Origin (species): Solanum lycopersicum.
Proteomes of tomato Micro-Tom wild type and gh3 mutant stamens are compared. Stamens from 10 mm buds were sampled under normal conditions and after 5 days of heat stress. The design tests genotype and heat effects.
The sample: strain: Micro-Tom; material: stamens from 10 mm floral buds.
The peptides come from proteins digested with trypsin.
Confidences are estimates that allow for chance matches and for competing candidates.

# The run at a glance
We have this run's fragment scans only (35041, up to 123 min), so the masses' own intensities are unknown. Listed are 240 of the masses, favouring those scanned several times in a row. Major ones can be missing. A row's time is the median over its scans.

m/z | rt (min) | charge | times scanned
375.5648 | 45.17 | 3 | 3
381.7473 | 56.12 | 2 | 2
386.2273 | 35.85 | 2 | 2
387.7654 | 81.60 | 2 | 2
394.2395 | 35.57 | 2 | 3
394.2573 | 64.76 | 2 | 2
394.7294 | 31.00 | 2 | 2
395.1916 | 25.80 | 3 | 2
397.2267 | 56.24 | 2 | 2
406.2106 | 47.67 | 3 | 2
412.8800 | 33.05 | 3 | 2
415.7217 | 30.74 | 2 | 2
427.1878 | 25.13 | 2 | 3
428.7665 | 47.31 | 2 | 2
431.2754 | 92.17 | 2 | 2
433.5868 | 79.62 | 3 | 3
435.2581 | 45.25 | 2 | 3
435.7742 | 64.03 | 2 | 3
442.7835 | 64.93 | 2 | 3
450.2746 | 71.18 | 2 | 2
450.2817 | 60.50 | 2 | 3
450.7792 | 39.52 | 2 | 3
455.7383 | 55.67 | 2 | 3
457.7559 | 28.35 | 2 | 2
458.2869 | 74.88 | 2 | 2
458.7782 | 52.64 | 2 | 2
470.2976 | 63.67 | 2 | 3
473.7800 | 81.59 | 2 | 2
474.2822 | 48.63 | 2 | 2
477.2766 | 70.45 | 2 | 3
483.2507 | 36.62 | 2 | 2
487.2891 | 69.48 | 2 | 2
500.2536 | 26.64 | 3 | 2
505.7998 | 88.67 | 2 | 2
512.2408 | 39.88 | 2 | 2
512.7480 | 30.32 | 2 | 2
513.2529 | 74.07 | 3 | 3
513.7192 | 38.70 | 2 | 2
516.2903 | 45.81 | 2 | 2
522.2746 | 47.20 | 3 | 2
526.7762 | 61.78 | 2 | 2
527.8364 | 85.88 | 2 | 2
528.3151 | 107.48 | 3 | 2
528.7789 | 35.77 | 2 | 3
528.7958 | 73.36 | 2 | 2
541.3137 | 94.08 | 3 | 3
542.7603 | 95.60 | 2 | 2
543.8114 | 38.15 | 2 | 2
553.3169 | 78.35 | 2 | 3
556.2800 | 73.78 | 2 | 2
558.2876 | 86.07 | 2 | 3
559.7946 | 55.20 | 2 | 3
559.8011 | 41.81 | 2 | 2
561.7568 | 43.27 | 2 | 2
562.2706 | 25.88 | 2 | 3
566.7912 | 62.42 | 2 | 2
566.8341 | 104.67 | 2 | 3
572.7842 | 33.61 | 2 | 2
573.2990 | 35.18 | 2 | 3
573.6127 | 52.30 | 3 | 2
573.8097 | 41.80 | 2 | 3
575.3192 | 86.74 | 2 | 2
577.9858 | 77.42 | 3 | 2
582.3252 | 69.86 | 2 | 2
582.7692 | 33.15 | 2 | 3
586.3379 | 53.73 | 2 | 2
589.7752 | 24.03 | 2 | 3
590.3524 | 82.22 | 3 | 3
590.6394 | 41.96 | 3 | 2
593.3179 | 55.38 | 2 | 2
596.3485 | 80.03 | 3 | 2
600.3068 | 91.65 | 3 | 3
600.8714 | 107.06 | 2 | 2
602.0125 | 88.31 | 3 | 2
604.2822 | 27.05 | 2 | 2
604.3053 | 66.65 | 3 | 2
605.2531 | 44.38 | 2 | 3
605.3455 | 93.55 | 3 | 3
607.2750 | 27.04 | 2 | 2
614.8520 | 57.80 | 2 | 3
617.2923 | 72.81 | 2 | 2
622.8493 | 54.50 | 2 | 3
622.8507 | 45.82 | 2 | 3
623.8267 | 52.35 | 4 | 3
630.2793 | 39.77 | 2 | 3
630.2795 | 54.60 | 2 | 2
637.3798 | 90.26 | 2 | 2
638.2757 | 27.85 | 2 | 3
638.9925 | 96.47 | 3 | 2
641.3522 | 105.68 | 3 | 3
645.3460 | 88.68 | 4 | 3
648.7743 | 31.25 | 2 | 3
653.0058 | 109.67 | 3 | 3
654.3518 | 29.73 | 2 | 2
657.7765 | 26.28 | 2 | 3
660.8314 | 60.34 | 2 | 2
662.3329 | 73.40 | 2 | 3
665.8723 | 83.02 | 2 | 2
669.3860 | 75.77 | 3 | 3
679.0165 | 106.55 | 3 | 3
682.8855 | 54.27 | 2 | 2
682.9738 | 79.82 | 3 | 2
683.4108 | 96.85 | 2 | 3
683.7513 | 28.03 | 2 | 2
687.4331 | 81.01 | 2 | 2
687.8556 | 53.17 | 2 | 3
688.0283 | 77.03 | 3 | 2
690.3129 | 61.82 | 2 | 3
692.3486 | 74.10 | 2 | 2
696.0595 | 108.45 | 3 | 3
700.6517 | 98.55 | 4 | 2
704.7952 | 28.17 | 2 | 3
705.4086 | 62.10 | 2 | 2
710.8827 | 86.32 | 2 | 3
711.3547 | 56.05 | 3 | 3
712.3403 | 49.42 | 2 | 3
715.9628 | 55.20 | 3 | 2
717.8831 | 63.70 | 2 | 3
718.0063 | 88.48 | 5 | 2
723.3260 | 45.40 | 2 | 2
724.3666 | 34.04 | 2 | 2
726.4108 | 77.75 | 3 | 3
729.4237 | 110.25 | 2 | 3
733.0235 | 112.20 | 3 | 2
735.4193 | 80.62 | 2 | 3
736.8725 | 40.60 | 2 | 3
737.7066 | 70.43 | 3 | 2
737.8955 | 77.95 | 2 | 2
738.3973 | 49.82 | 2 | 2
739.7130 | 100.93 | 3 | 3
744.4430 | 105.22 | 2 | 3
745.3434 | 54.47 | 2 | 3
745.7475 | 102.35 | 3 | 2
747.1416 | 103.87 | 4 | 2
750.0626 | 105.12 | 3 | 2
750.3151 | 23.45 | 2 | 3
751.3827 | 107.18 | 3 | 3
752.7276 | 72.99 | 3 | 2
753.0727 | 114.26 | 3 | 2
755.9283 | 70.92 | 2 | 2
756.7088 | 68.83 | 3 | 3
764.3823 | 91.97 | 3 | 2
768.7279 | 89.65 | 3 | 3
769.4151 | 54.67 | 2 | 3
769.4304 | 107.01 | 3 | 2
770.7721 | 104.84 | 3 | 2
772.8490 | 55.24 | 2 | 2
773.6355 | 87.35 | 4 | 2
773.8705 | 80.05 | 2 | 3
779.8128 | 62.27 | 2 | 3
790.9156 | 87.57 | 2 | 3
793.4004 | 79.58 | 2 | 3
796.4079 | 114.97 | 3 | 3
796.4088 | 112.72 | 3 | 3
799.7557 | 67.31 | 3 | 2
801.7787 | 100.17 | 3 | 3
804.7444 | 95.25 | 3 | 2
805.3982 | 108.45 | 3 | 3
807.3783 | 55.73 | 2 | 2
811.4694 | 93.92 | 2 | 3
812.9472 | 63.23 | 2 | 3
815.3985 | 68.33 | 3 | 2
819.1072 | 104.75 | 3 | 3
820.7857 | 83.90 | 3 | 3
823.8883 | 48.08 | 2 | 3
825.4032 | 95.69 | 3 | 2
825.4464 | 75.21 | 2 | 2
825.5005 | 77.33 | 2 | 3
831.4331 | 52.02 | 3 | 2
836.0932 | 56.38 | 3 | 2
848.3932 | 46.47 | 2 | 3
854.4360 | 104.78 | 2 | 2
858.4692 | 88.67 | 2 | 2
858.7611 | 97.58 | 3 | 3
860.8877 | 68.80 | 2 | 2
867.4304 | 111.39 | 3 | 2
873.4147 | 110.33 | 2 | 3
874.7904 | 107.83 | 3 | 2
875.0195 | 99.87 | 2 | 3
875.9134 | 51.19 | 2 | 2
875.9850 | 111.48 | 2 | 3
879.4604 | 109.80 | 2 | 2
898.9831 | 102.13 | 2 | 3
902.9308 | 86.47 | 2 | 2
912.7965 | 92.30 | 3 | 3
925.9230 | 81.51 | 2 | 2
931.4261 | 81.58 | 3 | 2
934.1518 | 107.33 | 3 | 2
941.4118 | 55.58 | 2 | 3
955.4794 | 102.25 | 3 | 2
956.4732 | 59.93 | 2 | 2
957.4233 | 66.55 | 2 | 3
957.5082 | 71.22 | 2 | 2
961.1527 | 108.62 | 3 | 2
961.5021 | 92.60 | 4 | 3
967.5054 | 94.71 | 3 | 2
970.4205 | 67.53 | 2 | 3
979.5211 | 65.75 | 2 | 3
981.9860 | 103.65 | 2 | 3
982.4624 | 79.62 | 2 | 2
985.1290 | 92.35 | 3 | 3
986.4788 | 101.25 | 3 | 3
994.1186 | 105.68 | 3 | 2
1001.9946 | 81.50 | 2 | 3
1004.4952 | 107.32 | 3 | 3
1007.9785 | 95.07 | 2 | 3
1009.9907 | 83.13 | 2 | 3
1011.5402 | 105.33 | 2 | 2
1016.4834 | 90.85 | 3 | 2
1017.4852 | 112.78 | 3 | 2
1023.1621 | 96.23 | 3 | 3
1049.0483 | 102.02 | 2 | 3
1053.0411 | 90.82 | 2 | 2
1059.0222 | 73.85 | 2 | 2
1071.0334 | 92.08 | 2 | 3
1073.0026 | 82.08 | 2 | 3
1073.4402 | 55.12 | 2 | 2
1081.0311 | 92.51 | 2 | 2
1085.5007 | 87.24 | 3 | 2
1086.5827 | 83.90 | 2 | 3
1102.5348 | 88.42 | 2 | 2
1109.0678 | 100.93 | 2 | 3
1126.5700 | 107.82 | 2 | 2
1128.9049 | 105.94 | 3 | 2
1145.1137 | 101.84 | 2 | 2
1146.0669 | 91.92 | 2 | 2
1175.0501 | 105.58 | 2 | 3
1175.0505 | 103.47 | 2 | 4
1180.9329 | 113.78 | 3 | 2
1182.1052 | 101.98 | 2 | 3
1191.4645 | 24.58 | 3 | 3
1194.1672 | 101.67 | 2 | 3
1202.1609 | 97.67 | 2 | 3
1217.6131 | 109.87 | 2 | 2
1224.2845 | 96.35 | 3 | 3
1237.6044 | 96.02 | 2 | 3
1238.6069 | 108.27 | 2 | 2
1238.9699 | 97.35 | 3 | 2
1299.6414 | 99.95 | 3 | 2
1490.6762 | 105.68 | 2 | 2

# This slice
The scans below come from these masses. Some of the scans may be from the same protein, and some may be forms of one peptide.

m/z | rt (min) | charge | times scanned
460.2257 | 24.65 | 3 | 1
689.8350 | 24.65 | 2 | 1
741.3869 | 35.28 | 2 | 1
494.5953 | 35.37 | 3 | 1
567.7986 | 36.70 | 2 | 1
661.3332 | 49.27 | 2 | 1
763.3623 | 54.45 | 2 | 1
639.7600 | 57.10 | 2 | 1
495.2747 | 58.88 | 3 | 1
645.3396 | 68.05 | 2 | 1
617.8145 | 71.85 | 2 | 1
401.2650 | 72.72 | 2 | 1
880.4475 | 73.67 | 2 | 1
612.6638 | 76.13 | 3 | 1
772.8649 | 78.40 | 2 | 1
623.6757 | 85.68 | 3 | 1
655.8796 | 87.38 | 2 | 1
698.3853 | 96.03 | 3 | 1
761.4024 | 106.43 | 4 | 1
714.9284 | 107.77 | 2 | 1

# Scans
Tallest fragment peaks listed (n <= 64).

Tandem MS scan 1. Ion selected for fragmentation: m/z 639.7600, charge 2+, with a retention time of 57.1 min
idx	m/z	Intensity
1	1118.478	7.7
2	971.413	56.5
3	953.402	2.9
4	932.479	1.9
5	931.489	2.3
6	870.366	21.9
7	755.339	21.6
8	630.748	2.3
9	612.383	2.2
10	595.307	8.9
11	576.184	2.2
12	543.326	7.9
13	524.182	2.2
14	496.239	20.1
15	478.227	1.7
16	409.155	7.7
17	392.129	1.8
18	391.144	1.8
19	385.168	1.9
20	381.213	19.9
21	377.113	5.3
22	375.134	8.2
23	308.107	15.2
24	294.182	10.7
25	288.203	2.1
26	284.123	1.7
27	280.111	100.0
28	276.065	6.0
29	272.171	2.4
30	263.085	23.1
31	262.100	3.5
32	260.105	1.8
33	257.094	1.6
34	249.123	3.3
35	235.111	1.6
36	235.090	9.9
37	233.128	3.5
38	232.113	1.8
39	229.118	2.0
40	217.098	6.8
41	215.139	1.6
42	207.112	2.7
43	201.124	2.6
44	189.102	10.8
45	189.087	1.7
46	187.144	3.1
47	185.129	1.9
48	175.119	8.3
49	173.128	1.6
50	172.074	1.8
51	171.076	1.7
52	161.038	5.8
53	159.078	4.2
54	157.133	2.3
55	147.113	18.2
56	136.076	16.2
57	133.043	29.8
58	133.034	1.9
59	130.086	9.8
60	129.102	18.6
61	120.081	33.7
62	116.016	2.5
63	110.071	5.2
Peak assignments: 147.11: y1 +K, 294.18: y2 +F, 381.21: y3 +S, 496.24: y4 +D, 595.31: y5 +V, 755.34: y6 +C[Carbamidomethyl], 870.37: y7 +D, 971.41: y8 +T, 1118.48: y9 +F, 308.11: b2 +C[Carbamidomethyl]F, 409.16: b3 +T, 524.18: b4 +D, 129.10: y1-H2O, 130.09: y1-NH3, 478.23: y4-H2O, 953.40: y8-H2O, 391.14: b3-H2O, 133.04: a1, 280.11: a2, 630.75: parent-H2O 2+, 232.11: internal-C[Carbamidomethyl]V-CO, 249.12: internal-FT, 260.11: internal-C[Carbamidomethyl]V, 276.07: internal-DC[Carbamidomethyl], 375.13: internal-DC[Carbamidomethyl]V, 377.11: internal-TDC[Carbamidomethyl], 120.08: immonium F
Leading candidate: C[Carbamidomethyl]FTDC[Carbamidomethyl]VDSFK - 0.99
From: Mitochondrial import inner membrane translocase subunit (LOC101255048, A0A3Q7IN30)

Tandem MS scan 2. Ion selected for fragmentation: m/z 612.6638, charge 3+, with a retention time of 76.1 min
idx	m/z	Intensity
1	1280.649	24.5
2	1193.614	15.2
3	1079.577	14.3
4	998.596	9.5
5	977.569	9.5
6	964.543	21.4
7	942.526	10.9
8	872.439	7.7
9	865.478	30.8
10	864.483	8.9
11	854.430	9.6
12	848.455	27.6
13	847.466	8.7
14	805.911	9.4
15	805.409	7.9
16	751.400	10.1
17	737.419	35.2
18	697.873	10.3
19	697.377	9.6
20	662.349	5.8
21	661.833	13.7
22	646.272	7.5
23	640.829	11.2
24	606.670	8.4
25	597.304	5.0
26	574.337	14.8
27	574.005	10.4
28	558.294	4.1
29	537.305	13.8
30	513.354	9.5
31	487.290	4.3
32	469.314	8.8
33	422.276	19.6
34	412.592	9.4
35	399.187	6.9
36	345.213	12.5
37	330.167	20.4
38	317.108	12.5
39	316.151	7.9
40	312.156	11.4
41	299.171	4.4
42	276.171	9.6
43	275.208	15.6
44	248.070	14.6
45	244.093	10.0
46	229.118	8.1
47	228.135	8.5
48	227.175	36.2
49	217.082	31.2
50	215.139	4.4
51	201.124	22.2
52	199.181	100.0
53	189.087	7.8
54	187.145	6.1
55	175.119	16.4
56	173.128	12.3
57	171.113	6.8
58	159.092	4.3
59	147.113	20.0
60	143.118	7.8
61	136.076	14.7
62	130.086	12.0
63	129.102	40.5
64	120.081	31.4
Peak assignments: 147.11: y1 +K, 275.21: y2 +K, 422.28: y3 +F, 537.31: y4 +D, 737.42: y6 +SL, 865.48: y7 +Q, 964.54: y8 +V, 1079.58: y9 +D, 1193.61: y10 +N, 597.30: y10 2+, 1280.65: y11 +S, 640.83: y11 2+, 697.38: y12 2+ +L, 805.41: y14 2+ +TD, 227.18: b2 +LL, 872.44: b8, 129.10: y1-H2O, 130.09: y1-NH3, 847.47: y7-H2O, 848.46: y7-NH3, 854.43: b8-H2O, 199.18: a2, 173.13: internal-LS-CO, 187.15: internal-LT-CO, 189.09: internal-TD-CO, 201.12: internal-LS, 215.14: internal-LT, 217.08: internal-TD, 228.14: internal-VQ, 229.12: internal-DL, 276.17: internal-FK, 312.16: internal-LTD-H2O, 316.15: internal-DLS, 317.11: internal-SND, 330.17: internal-LTD, 120.08: immonium F, 697.87: y12 2+ iso1, 805.91: y14 2+ iso1
Leading candidate: LLTDLSNDVQSLDFKK - 0.99
From: Uncharacterized protein (LOC101258515, A0A3Q7IR66)

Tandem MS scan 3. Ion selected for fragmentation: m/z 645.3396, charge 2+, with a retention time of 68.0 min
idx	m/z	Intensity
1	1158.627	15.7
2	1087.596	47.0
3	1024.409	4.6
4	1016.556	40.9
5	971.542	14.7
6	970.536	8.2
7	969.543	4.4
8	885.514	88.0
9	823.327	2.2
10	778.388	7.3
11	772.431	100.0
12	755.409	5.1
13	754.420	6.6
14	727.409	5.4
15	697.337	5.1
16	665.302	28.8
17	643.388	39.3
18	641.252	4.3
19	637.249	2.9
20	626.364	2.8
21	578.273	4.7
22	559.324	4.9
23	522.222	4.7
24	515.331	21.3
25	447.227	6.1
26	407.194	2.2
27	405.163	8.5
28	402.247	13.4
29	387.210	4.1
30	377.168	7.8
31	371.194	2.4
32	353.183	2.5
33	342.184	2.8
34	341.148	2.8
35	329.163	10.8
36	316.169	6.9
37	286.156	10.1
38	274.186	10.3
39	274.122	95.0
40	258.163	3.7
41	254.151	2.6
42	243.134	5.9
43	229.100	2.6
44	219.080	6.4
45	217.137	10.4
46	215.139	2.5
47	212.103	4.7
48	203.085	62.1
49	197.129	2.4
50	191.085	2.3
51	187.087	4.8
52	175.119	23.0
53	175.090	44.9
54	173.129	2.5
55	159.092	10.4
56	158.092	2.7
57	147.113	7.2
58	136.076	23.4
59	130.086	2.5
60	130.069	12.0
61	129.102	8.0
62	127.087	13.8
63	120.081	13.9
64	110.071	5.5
Peak assignments: 175.12: y1 +R, 274.19: y2 +V, 402.25: y3 +Q, 515.33: y4 +L, 643.39: y5 +Q, 772.43: y6 +E, 885.51: y7 +I, 1016.56: y8 +M, 1087.60: y9 +A, 1158.63: y10 +A, 203.09: b2 +MA, 274.12: b3 +A, 405.16: b4 +M, 158.09: y1-NH3, 626.36: y5-NH3, 754.42: y6-H2O, 755.41: y6-NH3, 175.09: a2, 377.17: a4, 215.14: internal-IE-CO, 243.13: internal-IE, 316.17: internal-AMI, 353.18: internal-IEQ-H2O, 371.19: internal-IEQ
Leading candidate: MAAMIEQLQVR - 0.99
From: Mitochondrial import inner membrane translocase subunit (LOC101255048, A0A3Q7IN30)
Another precursor seems to contribute: YPIEHGIVSNWDDMEK (3+, m/z 644.96): 147.11: y1, 407.19: y3, 522.22: y4, 637.25: y5, 823.33: y6, 1024.41: y8

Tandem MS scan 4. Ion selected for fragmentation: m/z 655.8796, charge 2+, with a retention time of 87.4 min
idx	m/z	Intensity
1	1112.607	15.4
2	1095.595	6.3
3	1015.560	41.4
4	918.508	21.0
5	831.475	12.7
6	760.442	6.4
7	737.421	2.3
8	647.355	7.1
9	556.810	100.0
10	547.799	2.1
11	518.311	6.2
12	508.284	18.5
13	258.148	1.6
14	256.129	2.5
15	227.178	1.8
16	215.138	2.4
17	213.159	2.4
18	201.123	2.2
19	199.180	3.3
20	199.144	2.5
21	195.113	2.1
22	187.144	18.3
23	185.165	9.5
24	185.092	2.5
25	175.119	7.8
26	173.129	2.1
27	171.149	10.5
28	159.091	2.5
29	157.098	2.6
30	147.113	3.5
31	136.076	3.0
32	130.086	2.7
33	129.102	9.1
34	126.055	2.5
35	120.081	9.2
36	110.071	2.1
Peak assignments: 175.12: y1 +R, 518.31: y4 +VLM, 647.36: y5 +E, 760.44: y6 +L, 831.48: y7 +A, 918.51: y8 +S, 1015.56: y9 +P, 508.28: y9 2+, 1112.61: y10 +P, 556.81: y10 2+, 199.14: b2 +VV, 1095.60: y10-NH3, 547.80: y10-H2O 2+, 171.15: a2, 157.10: internal-PS-CO, 185.09: internal-PS, 185.17: internal-VL-CO, 195.11: internal-PP, 213.16: internal-VL, 256.13: internal-PSA
Leading candidate: VVPPSALEVLMR - 0.99
From: Uncharacterized protein (LOC101258515, A0A3Q7IR66)

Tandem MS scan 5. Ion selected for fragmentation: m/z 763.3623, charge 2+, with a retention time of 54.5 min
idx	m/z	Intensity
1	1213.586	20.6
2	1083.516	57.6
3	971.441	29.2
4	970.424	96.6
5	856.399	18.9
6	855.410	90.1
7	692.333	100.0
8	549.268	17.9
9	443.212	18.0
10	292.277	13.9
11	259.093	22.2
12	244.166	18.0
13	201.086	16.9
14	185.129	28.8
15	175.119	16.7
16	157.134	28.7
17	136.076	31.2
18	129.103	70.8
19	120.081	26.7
Peak assignments: 175.12: y1 +R, 692.33: y5, 855.41: y6 +Y, 970.42: y7 +D, 1083.52: y8 +I, 185.13: b2 +LA, 443.21: b4 +EE, 157.13: a2, 201.09: internal-AE, 259.09: internal-EE, 136.08: immonium Y
Leading candidate: LAEEIDYPEYQR - 0.99
From: O-fucosyltransferase family protein (A0A3Q7GK63)

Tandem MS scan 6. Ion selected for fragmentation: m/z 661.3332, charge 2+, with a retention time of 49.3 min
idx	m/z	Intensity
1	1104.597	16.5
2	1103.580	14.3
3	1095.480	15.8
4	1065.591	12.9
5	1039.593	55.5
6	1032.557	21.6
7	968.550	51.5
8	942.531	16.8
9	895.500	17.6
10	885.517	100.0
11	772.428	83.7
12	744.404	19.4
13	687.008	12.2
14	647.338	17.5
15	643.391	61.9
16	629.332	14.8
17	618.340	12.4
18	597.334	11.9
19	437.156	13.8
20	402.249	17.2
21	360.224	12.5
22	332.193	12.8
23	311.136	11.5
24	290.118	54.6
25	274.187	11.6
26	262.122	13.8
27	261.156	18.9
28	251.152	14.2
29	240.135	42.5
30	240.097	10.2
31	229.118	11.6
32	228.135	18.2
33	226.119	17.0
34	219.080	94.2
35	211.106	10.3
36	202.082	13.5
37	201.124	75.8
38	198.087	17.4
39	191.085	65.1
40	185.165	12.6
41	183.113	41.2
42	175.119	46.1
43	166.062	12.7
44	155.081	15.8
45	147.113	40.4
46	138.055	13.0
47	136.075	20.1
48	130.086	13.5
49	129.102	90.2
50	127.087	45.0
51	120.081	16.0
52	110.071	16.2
Against scan 3, the neutral mass is about 31.99 Da heavier. Shared peaks include that scan's y1, y2, y3, y5, y6 and y7. Moved by the same mass: that scan's b4 to 437.16.
Peak assignments: 175.12: y1 +R, 274.19: y2 +V, 402.25: y3 +Q, 643.39: y5 +QL, 772.43: y6 +E, 885.52: y7 +I, 1032.56: y8 +M[Oxidation], 1103.58: y9 +A, 219.08: b2 +M[Oxidation]A, 290.12: b3 +A, 437.16: b4 +M[Oxidation], 968.55: y8-CH4SO, 1039.59: y9-CH4SO, 155.08: b2-CH4SO, 226.12: b3-CH4SO, 191.09: a2, 262.12: a3, 629.33: parent-CH4SO 2+
Leading candidate: M[Oxidation]AAM[Oxidation]IEQLQVR - 0.99
From: Mitochondrial import inner membrane translocase subunit (LOC101255048, A0A3Q7IN30)

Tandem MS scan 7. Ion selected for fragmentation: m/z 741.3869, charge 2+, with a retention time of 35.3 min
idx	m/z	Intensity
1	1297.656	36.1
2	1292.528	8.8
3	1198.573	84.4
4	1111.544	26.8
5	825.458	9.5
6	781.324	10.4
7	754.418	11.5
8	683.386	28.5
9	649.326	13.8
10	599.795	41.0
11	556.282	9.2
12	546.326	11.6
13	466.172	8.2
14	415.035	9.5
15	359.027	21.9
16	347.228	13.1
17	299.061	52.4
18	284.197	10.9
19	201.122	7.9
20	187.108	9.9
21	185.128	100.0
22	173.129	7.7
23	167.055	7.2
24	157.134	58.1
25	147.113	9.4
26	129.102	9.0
Peak assignments: 147.11: y1 +K, 347.23: y3 +SL, 546.33: y5 +QA, 683.39: y6 +H, 754.42: y7 +A, 825.46: y8 +A, 1111.54: y11 +GDN, 556.28: y11 2+, 1198.57: y12 +S, 599.80: y12 2+, 1297.66: y13 +V, 649.33: y13 2+, 185.13: b2 +AL, 284.20: b3 +V, 129.10: y1-H2O, 157.13: a2, 173.13: internal-SL-CO, 187.11: internal-VS, 201.12: internal-SL
Leading candidate: ALVSGDNAAHQASLK - 0.99
From: Uncharacterized protein (LOC101258515, A0A3Q7IR66)

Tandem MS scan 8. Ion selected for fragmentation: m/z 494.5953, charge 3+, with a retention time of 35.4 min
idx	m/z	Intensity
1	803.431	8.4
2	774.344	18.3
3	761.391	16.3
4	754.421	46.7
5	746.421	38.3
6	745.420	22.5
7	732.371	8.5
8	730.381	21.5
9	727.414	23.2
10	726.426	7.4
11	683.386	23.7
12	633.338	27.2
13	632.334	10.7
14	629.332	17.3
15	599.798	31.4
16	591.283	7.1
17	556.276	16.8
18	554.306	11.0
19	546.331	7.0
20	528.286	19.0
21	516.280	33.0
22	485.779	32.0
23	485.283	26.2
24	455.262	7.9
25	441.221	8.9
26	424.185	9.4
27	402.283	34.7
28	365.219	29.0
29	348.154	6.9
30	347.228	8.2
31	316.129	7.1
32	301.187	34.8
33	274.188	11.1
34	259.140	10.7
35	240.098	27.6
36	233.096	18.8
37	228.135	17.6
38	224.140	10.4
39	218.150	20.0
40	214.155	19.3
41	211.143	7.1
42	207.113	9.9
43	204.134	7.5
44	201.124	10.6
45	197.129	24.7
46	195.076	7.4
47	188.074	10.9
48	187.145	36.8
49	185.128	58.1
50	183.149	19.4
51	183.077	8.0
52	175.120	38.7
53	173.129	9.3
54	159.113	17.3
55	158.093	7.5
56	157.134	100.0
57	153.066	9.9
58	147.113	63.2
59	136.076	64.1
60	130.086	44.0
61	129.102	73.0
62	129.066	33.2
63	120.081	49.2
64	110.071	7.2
The same neutral mass as scan 7, in a different charge state and at about the same time. Recurring here: that scan's b2, y1, y3, y5, y6, y7, y11 2+ and y12 2+.
Peak assignments: 147.11: y1 +K, 347.23: y3 +SL, 546.33: y5 +QA, 683.39: y6 +H, 754.42: y7 +A, 556.28: y11 2+, 599.80: y12 2+ +S, 185.13: b2 +AL, 129.10: y1-H2O, 130.09: y1-NH3, 201.12: y4-NH3 2+, 591.28: y12-NH3 2+, 157.13: a2, 110.07: immonium H
Leading candidate: ALVSGDNAAHQASLK - 0.99
From: Uncharacterized protein (LOC101258515, A0A3Q7IR66)

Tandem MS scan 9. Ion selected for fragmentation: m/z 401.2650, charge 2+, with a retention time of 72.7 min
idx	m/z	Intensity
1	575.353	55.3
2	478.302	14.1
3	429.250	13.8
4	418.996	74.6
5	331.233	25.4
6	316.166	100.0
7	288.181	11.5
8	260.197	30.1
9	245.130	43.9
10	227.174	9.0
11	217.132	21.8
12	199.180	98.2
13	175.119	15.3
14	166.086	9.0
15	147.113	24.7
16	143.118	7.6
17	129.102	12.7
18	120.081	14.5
Peak assignments: 147.11: y1 +K, 260.20: y2 +I, 331.23: y3 +A, 478.30: y4 +F, 575.35: y5 +P, 288.18: y5 2+, 227.17: b2 +IL, 129.10: y1-H2O, 199.18: a2, 217.13: internal-PF-CO, 245.13: internal-PF, 316.17: internal-PFA, 429.25: internal-LPFA, 120.08: immonium F
Leading candidate: ILPFAIK - 0.95
From: Uncharacterized protein (LOC101258515, A0A3Q7IR66)

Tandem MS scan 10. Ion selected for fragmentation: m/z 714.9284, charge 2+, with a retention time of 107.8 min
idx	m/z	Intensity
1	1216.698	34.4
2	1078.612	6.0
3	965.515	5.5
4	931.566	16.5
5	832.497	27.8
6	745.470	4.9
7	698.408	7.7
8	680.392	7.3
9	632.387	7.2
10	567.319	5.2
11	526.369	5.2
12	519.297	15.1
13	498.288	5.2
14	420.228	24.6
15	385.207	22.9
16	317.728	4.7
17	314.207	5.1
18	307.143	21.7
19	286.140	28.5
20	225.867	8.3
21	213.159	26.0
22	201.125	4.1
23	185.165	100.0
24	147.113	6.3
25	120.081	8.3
Peak assignments: 147.11: y1 +K, 307.14: y2 +C[Carbamidomethyl], 420.23: y3 +L, 519.30: y4 +V, 745.47: y6 +LL, 832.50: y7 +S, 931.57: y8 +V, 1216.70: y11 +GDL, 213.16: b2 +VI, 385.21: b4 +GD, 498.29: b5 +L, 185.17: a2, 201.13: internal-SL, 286.14: internal-IGD, 314.21: internal-SLL
Leading candidate: VIGDLVSLLVLC[Carbamidomethyl]K - 0.99
From: argininosuccinate lyase (AS, A0A0G2SJG0)

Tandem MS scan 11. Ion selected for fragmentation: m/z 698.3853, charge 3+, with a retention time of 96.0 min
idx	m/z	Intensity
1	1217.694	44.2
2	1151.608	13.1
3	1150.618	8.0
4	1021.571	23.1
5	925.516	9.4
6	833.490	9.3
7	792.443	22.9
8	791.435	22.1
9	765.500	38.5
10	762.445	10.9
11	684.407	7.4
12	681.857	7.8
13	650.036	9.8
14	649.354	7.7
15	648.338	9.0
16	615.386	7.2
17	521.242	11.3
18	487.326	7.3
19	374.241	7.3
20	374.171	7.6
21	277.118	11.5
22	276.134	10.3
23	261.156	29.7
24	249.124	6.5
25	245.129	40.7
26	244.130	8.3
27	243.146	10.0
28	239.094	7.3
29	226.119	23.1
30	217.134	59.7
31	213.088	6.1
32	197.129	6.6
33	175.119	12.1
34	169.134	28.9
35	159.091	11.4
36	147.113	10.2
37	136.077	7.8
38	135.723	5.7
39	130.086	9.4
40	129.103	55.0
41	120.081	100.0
Peak assignments: 147.11: y1 +K, 261.16: y2 +N, 374.24: y3 +I, 487.33: y4 +L, 615.39: y5 +Q, 833.49: y7 +AF, 1021.57: y9 +ST, 1217.69: y11 +PV, 245.13: b2 +FP, 521.24: b4 +FE, 129.10: y1-H2O, 130.09: y1-NH3, 243.15: y2-H2O, 244.13: y2-NH3, 217.13: a2, 169.13: internal-PV-CO, 197.13: internal-PV, 249.12: internal-FE-CO, 276.13: internal-FQ, 277.12: internal-FE, 374.17: internal-PFE, 120.08: immonium F
Leading candidate: FPFELNKPVSTAFQLINK - 0.99
From: MSP domain-containing protein (LOC101248682, A0A3Q7GQ43)

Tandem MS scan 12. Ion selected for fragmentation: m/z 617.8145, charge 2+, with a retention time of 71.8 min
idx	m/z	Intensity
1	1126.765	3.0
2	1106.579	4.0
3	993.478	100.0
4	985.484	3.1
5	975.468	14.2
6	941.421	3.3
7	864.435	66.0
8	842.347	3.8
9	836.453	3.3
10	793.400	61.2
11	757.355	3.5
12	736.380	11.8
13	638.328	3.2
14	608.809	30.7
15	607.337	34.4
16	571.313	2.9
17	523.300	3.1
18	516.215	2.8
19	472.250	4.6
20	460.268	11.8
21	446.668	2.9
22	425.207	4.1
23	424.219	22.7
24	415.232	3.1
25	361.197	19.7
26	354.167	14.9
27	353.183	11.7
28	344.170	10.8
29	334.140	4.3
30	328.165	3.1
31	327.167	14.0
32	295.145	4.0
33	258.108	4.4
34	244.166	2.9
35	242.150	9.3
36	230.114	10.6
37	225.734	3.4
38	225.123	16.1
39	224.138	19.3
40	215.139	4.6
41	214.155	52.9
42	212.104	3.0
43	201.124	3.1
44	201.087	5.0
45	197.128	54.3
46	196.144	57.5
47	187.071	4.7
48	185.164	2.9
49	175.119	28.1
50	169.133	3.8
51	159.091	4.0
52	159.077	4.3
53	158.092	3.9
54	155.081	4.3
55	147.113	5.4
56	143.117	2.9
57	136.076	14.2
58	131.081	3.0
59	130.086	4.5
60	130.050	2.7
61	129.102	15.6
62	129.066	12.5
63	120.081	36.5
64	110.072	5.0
Peak assignments: 175.12: y1 +R, 361.20: y2 +W, 460.27: y3 +V, 607.34: y4 +F, 736.38: y5 +E, 793.40: y6 +G, 864.44: y7 +A, 993.48: y8 +E, 1106.58: y9 +I, 242.15: b2 +QI, 158.09: y1-NH3, 344.17: y2-NH3, 975.47: y8-H2O, 224.14: b2-H2O, 225.12: b2-NH3, 353.18: b3-H2O, 354.17: b3-NH3, 424.22: b4-H2O, 425.21: b4-NH3, 757.36: b7-H2O, 214.16: a2, 608.81: parent-H2O 2+, 129.07: internal-AG, 159.08: internal-GE-CO, 187.07: internal-GE, 201.09: internal-EA, 258.11: internal-EAG, 334.14: internal-GEF, 120.08: immonium F, 159.09: immonium W
Leading candidate: QIEAGEFVWR - 0.99
From: argininosuccinate lyase (AS, A0A0G2SJG0)

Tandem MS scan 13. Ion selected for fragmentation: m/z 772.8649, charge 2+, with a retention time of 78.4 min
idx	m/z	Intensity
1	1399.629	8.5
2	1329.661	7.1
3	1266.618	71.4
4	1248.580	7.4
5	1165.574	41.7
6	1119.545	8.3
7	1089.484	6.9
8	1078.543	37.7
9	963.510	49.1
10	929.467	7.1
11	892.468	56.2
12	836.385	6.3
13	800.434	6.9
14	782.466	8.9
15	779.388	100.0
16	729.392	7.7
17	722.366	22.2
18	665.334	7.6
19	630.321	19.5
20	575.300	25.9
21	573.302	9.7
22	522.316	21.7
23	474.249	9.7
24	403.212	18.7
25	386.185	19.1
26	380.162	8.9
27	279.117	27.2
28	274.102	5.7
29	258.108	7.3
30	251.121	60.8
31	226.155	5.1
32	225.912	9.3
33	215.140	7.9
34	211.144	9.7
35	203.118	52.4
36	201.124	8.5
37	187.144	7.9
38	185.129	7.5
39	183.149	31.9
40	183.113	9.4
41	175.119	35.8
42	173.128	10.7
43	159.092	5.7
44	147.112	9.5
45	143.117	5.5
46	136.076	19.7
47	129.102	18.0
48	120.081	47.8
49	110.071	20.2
Peak assignments: 175.12: y1 +R, 403.21: y3 +PM, 474.25: y4 +A, 575.30: y5 +T, 722.37: y6 +F, 779.39: y7 +G, 892.47: y8 +L, 963.51: y9 +A, 1078.54: y10 +D, 1165.57: y11 +S, 1266.62: y12 +T, 279.12: b2 +FM, 380.16: b3 +T, 386.19: y3-NH3, 251.12: a2, 185.13: internal-AL, 274.10: internal-SDA, 120.08: immonium F
Leading candidate: FMTSDALGFTAPMR - 0.99
From: argininosuccinate lyase (AS, A0A0G2SJG0)

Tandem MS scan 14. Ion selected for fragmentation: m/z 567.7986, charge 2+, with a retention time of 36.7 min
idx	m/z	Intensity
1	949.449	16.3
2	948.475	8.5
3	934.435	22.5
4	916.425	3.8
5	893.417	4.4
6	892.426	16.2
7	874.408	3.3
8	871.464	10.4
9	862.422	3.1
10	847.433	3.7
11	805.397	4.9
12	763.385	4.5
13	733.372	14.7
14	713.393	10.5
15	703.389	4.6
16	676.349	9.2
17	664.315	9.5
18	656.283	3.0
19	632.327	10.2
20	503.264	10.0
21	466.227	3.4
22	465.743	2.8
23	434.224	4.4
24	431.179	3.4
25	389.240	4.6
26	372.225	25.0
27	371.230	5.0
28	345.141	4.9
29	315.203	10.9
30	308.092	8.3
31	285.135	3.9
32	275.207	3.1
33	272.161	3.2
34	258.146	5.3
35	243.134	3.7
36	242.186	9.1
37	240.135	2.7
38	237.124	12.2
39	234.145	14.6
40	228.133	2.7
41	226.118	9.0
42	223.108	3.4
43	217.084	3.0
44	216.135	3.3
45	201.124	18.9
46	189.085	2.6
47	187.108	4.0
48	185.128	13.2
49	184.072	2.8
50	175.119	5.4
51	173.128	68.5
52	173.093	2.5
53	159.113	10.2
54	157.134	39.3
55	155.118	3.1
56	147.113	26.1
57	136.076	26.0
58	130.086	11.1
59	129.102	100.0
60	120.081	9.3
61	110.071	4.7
Peak assignments: 147.11: y1 +K, 372.23: y3 +PQ, 503.26: y4 +M, 847.43: y8, 948.48: y9 +T, 187.11: b2 +VS, 632.33: b7, 129.10: y1-H2O, 130.09: y1-NH3, 258.15: y2-NH3, 465.74: y9-H2O 2+, 466.23: y9-NH3 2+, 159.11: a2
Leading candidate: VSTGSSIMPQK - 0.75 / something else - 0.25
From: argininosuccinate lyase (AS, A0A0G2SJG0), if the peptide is right

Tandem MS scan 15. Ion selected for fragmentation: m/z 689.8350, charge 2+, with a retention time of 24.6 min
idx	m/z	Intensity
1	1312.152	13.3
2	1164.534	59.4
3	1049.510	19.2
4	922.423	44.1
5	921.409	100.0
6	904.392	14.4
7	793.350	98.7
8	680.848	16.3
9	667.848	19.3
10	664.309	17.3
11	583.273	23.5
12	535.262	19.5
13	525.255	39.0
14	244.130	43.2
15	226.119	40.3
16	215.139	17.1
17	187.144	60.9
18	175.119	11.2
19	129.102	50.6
Peak assignments: 175.12: y1 +R, 535.26: y4 +TC[Carbamidomethyl]V, 664.31: y5 +E, 793.35: y6 +E, 921.41: y7 +Q, 1049.51: y8 +K, 525.26: y8 2+, 1164.53: y9 +D, 215.14: b2 +TL, 904.39: y7-NH3, 187.14: a2, 244.13: internal-DK
Leading candidate: TLDKQEETC[Carbamidomethyl]VR - 0.99
From: Mitochondrial import inner membrane translocase subunit (LOC101255048, A0A3Q7IN30)

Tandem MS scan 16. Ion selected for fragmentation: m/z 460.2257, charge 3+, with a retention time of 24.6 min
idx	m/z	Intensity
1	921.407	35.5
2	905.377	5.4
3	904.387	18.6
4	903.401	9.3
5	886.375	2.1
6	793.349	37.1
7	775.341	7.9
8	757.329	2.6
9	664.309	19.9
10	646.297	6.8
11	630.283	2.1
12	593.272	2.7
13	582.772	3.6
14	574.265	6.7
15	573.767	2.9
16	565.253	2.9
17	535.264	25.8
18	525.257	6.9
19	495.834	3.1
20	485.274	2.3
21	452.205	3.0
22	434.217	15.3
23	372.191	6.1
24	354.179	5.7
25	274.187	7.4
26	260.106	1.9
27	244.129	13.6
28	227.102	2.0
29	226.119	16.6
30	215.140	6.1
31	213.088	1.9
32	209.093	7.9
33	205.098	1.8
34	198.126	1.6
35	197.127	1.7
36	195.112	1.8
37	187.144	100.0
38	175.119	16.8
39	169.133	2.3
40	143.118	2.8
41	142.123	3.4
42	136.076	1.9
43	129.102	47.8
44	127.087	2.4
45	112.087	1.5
The same neutral mass as scan 15, at another charge and at about the same time. Recurring here: scan 15's b2, y1, y4, y5, y6, y7 and y8 2+.
Peak assignments: 175.12: y1 +R, 274.19: y2 +V, 434.22: y3 +C[Carbamidomethyl], 535.26: y4 +T, 664.31: y5 +E, 793.35: y6 +E, 921.41: y7 +Q, 525.26: y8 2+ +K, 582.77: y9 2+ +D, 215.14: b2 +TL, 646.30: y5-H2O, 775.34: y6-H2O, 903.40: y7-H2O, 904.39: y7-NH3, 452.21: y7-H2O 2+, 573.77: y9-H2O 2+, 197.13: b2-H2O, 187.14: a2, 244.13: internal-DK, 260.11: internal-C[Carbamidomethyl]V, 485.27: internal-LDKQ, 112.09: immonium R-NH3
Leading candidate: TLDKQEETC[Carbamidomethyl]VR - 0.99
From: Mitochondrial import inner membrane translocase subunit (LOC101255048, A0A3Q7IN30)

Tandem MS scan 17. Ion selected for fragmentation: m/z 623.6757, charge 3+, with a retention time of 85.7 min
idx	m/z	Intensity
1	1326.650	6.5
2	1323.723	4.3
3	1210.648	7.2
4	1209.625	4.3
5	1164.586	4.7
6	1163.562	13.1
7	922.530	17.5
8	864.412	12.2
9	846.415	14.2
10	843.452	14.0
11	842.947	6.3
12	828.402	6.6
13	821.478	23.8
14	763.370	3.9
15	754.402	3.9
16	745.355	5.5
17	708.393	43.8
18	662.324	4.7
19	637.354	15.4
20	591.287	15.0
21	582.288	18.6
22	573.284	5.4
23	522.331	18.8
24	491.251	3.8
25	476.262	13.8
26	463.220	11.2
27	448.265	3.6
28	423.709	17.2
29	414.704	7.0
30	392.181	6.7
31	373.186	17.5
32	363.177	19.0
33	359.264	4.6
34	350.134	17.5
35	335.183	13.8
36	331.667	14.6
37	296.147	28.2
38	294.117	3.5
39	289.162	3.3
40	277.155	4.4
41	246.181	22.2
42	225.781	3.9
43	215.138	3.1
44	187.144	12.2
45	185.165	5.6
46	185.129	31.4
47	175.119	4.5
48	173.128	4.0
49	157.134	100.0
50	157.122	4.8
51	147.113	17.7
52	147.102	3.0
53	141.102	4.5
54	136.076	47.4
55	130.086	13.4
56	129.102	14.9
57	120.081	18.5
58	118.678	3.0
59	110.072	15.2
Peak assignments: 147.11: y1 +K, 246.18: y2 +V, 359.26: y3 +L, 522.33: y4 +Y, 637.35: y5 +D, 708.39: y6 +A, 821.48: y7 +L, 922.53: y8 +T, 1209.63: y11 +DAT, 842.95: y16 2+, 185.13: b2 +AL, 129.10: y1-H2O, 130.09: y1-NH3, 157.13: a2, 187.14: internal-TL-CO, 215.14: internal-TL, 277.16: internal-YL, 350.13: internal-ADY, 363.18: internal-PAGH, 392.18: internal-DYL, 463.22: internal-LADY, 476.26: internal-PAGHL, 491.25: internal-DYLV, 591.29: internal-PAGHLD, 110.07: immonium H, 136.08: immonium Y
Leading candidate: ALPAGHLDATTLADYLVK - 0.99
From: argininosuccinate lyase (AS, A0A0G2SJG0)

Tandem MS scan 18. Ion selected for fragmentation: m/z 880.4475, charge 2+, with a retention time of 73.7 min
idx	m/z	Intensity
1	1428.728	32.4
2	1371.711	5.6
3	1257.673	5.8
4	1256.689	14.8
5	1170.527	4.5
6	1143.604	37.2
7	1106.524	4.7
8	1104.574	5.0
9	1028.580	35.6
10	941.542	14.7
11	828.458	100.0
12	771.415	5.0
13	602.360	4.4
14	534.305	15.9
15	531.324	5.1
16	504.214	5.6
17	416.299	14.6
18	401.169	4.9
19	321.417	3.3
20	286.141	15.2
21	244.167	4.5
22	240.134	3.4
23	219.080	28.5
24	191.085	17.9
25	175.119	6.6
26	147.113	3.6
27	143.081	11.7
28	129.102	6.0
Peak assignments: 175.12: y1 +R, 416.30: y3 +KI, 531.32: y4 +D, 602.36: y5 +A, 828.46: y7 +PE, 941.54: y8 +L, 1028.58: y9 +S, 1143.60: y10 +D, 1256.69: y11 +L, 1371.71: y12 +D, 1428.73: y13 +G, 771.42: y14 2+ +I, 219.08: b2 +SM, 504.21: b5 +IGD, 191.09: a2, 286.14: internal-IGD, 401.17: internal-GDLD
Leading candidate: SMIGDLDSLPEADKIR - 0.99
From: Mitochondrial import inner membrane translocase subunit (LOC101255048, A0A3Q7IN30)

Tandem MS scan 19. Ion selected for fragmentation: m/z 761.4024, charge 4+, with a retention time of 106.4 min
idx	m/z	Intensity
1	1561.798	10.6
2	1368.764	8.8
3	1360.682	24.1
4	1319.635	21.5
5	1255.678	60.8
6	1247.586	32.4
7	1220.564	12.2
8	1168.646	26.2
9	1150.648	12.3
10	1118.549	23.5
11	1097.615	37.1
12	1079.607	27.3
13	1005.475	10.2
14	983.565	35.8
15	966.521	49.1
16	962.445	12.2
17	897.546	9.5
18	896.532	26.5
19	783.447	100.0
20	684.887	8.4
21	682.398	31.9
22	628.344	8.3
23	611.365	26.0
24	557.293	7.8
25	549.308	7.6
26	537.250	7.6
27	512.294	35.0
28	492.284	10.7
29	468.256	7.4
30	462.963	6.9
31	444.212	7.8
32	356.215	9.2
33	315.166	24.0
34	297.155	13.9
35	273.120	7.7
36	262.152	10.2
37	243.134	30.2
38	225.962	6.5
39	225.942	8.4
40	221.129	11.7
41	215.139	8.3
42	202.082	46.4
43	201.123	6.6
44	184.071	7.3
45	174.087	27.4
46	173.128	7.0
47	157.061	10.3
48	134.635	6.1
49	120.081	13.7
Peak assignments: 262.15: y2 +SR, 512.29: y4 +HL, 611.37: y5 +V, 682.40: y6 +A, 783.45: y7 +T, 896.53: y8 +I, 983.57: y9 +S, 492.28: y9 2+, 1097.62: y10 +N, 549.31: y10 2+, 1168.65: y11 +A, 1255.68: y12 +S, 628.34: y12 2+, 1368.76: y13 +L, 684.89: y13 2+, 202.08: b2 +NS, 315.17: b3 +I, 537.25: b10 2+, 1220.56: b11 +F, 1319.64: b12 +V, 1079.61: y10-H2O, 1150.65: y11-H2O, 184.07: b2-H2O, 297.16: b3-H2O, 174.09: a2, 173.13: internal-SI-CO, 201.12: internal-SI, 215.14: internal-IT, 243.13: internal-LE, 273.12: internal-SAN, 120.08: immonium F
Leading candidate: NSIDAVSDRDFVLELLSANSITAVHLSR - 0.99
From: argininosuccinate lyase (AS, A0A0G2SJG0)

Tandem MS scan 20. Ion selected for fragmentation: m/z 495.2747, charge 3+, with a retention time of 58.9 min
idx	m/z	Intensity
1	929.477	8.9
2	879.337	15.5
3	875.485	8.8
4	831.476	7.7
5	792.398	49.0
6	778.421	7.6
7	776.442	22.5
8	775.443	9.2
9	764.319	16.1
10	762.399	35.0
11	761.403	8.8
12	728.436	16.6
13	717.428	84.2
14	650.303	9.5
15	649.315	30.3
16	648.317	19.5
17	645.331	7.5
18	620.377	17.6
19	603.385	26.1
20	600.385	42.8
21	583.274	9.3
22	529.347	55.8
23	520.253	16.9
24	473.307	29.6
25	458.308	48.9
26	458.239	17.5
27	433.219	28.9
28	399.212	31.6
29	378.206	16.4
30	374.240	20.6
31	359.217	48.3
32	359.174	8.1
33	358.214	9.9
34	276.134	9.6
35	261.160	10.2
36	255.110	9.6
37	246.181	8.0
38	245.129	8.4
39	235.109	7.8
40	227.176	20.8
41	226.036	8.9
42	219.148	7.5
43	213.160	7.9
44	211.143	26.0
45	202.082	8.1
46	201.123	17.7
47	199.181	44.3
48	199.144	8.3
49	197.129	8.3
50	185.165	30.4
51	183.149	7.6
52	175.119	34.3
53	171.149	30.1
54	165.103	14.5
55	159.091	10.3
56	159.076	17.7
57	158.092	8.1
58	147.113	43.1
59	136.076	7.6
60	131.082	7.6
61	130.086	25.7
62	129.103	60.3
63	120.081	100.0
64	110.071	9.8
Peak assignments: none
Leading candidate: unknown

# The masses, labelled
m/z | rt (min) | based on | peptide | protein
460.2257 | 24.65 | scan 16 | TLDKQEETC[Carbamidomethyl]VR | Mitochondrial import inner membrane translocase subunit (A0A3Q7IN30)
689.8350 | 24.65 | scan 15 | TLDKQEETC[Carbamidomethyl]VR | Mitochondrial import inner membrane translocase subunit (A0A3Q7IN30)
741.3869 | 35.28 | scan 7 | ALVSGDNAAHQASLK | Uncharacterized protein (A0A3Q7IR66)
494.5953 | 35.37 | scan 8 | ALVSGDNAAHQASLK | Uncharacterized protein (A0A3Q7IR66)
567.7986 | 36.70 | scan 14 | VSTGSSIMPQK (uncertain) | argininosuccinate lyase (A0A0G2SJG0), if the peptide is right
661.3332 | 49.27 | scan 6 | M[Oxidation]AAM[Oxidation]IEQLQVR | Mitochondrial import inner membrane translocase subunit (A0A3Q7IN30)
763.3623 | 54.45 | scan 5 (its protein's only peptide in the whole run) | LAEEIDYPEYQR | O-fucosyltransferase family protein (A0A3Q7GK63) (rests on one peptide)
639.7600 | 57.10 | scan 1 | C[Carbamidomethyl]FTDC[Carbamidomethyl]VDSFK | Mitochondrial import inner membrane translocase subunit (A0A3Q7IN30)
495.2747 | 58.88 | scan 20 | unknown | -
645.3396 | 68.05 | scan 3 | MAAMIEQLQVR | Mitochondrial import inner membrane translocase subunit (A0A3Q7IN30)
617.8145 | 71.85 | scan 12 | QIEAGEFVWR | argininosuccinate lyase (A0A0G2SJG0)
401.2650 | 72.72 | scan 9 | ILPFAIK | Uncharacterized protein (A0A3Q7IR66)
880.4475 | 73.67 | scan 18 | SMIGDLDSLPEADKIR | Mitochondrial import inner membrane translocase subunit (A0A3Q7IN30)
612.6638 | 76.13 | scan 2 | LLTDLSNDVQSLDFKK | Uncharacterized protein (A0A3Q7IR66)
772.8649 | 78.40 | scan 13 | FMTSDALGFTAPMR | argininosuccinate lyase (A0A0G2SJG0)
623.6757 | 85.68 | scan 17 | ALPAGHLDATTLADYLVK | argininosuccinate lyase (A0A0G2SJG0)
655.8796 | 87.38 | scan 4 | VVPPSALEVLMR | Uncharacterized protein (A0A3Q7IR66)
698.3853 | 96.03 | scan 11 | FPFELNKPVSTAFQLINK | MSP domain-containing protein (A0A3Q7GQ43)
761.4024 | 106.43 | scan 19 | NSIDAVSDRDFVLELLSANSITAVHLSR | argininosuccinate lyase (A0A0G2SJG0)
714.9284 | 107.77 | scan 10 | VIGDLVSLLVLC[Carbamidomethyl]K | argininosuccinate lyase (A0A0G2SJG0)

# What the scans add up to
- Scans 1, 3, 6, 15, 16 and 18: 4 peptides of Mitochondrial import inner membrane translocase subunit (LOC101255048, A0A3Q7IN30). These scans cover residues 4-30, 43-52 and 55-65 of its 93 residues.
- Scans 2, 4, 7, 8 and 9: 4 peptides of Uncharacterized protein (LOC101258515, A0A3Q7IR66). These scans cover residues 360-371, 415-421, 501-515 and 578-593 of its 601 residues.
- Scans 10, 12, 13, 17 and 19: 5 peptides of argininosuccinate lyase (AS, A0A0G2SJG0). These scans cover residues 132-141, 273-314, 362-374 and 422-439 of its 525 residues. Scan 14 may belong here too.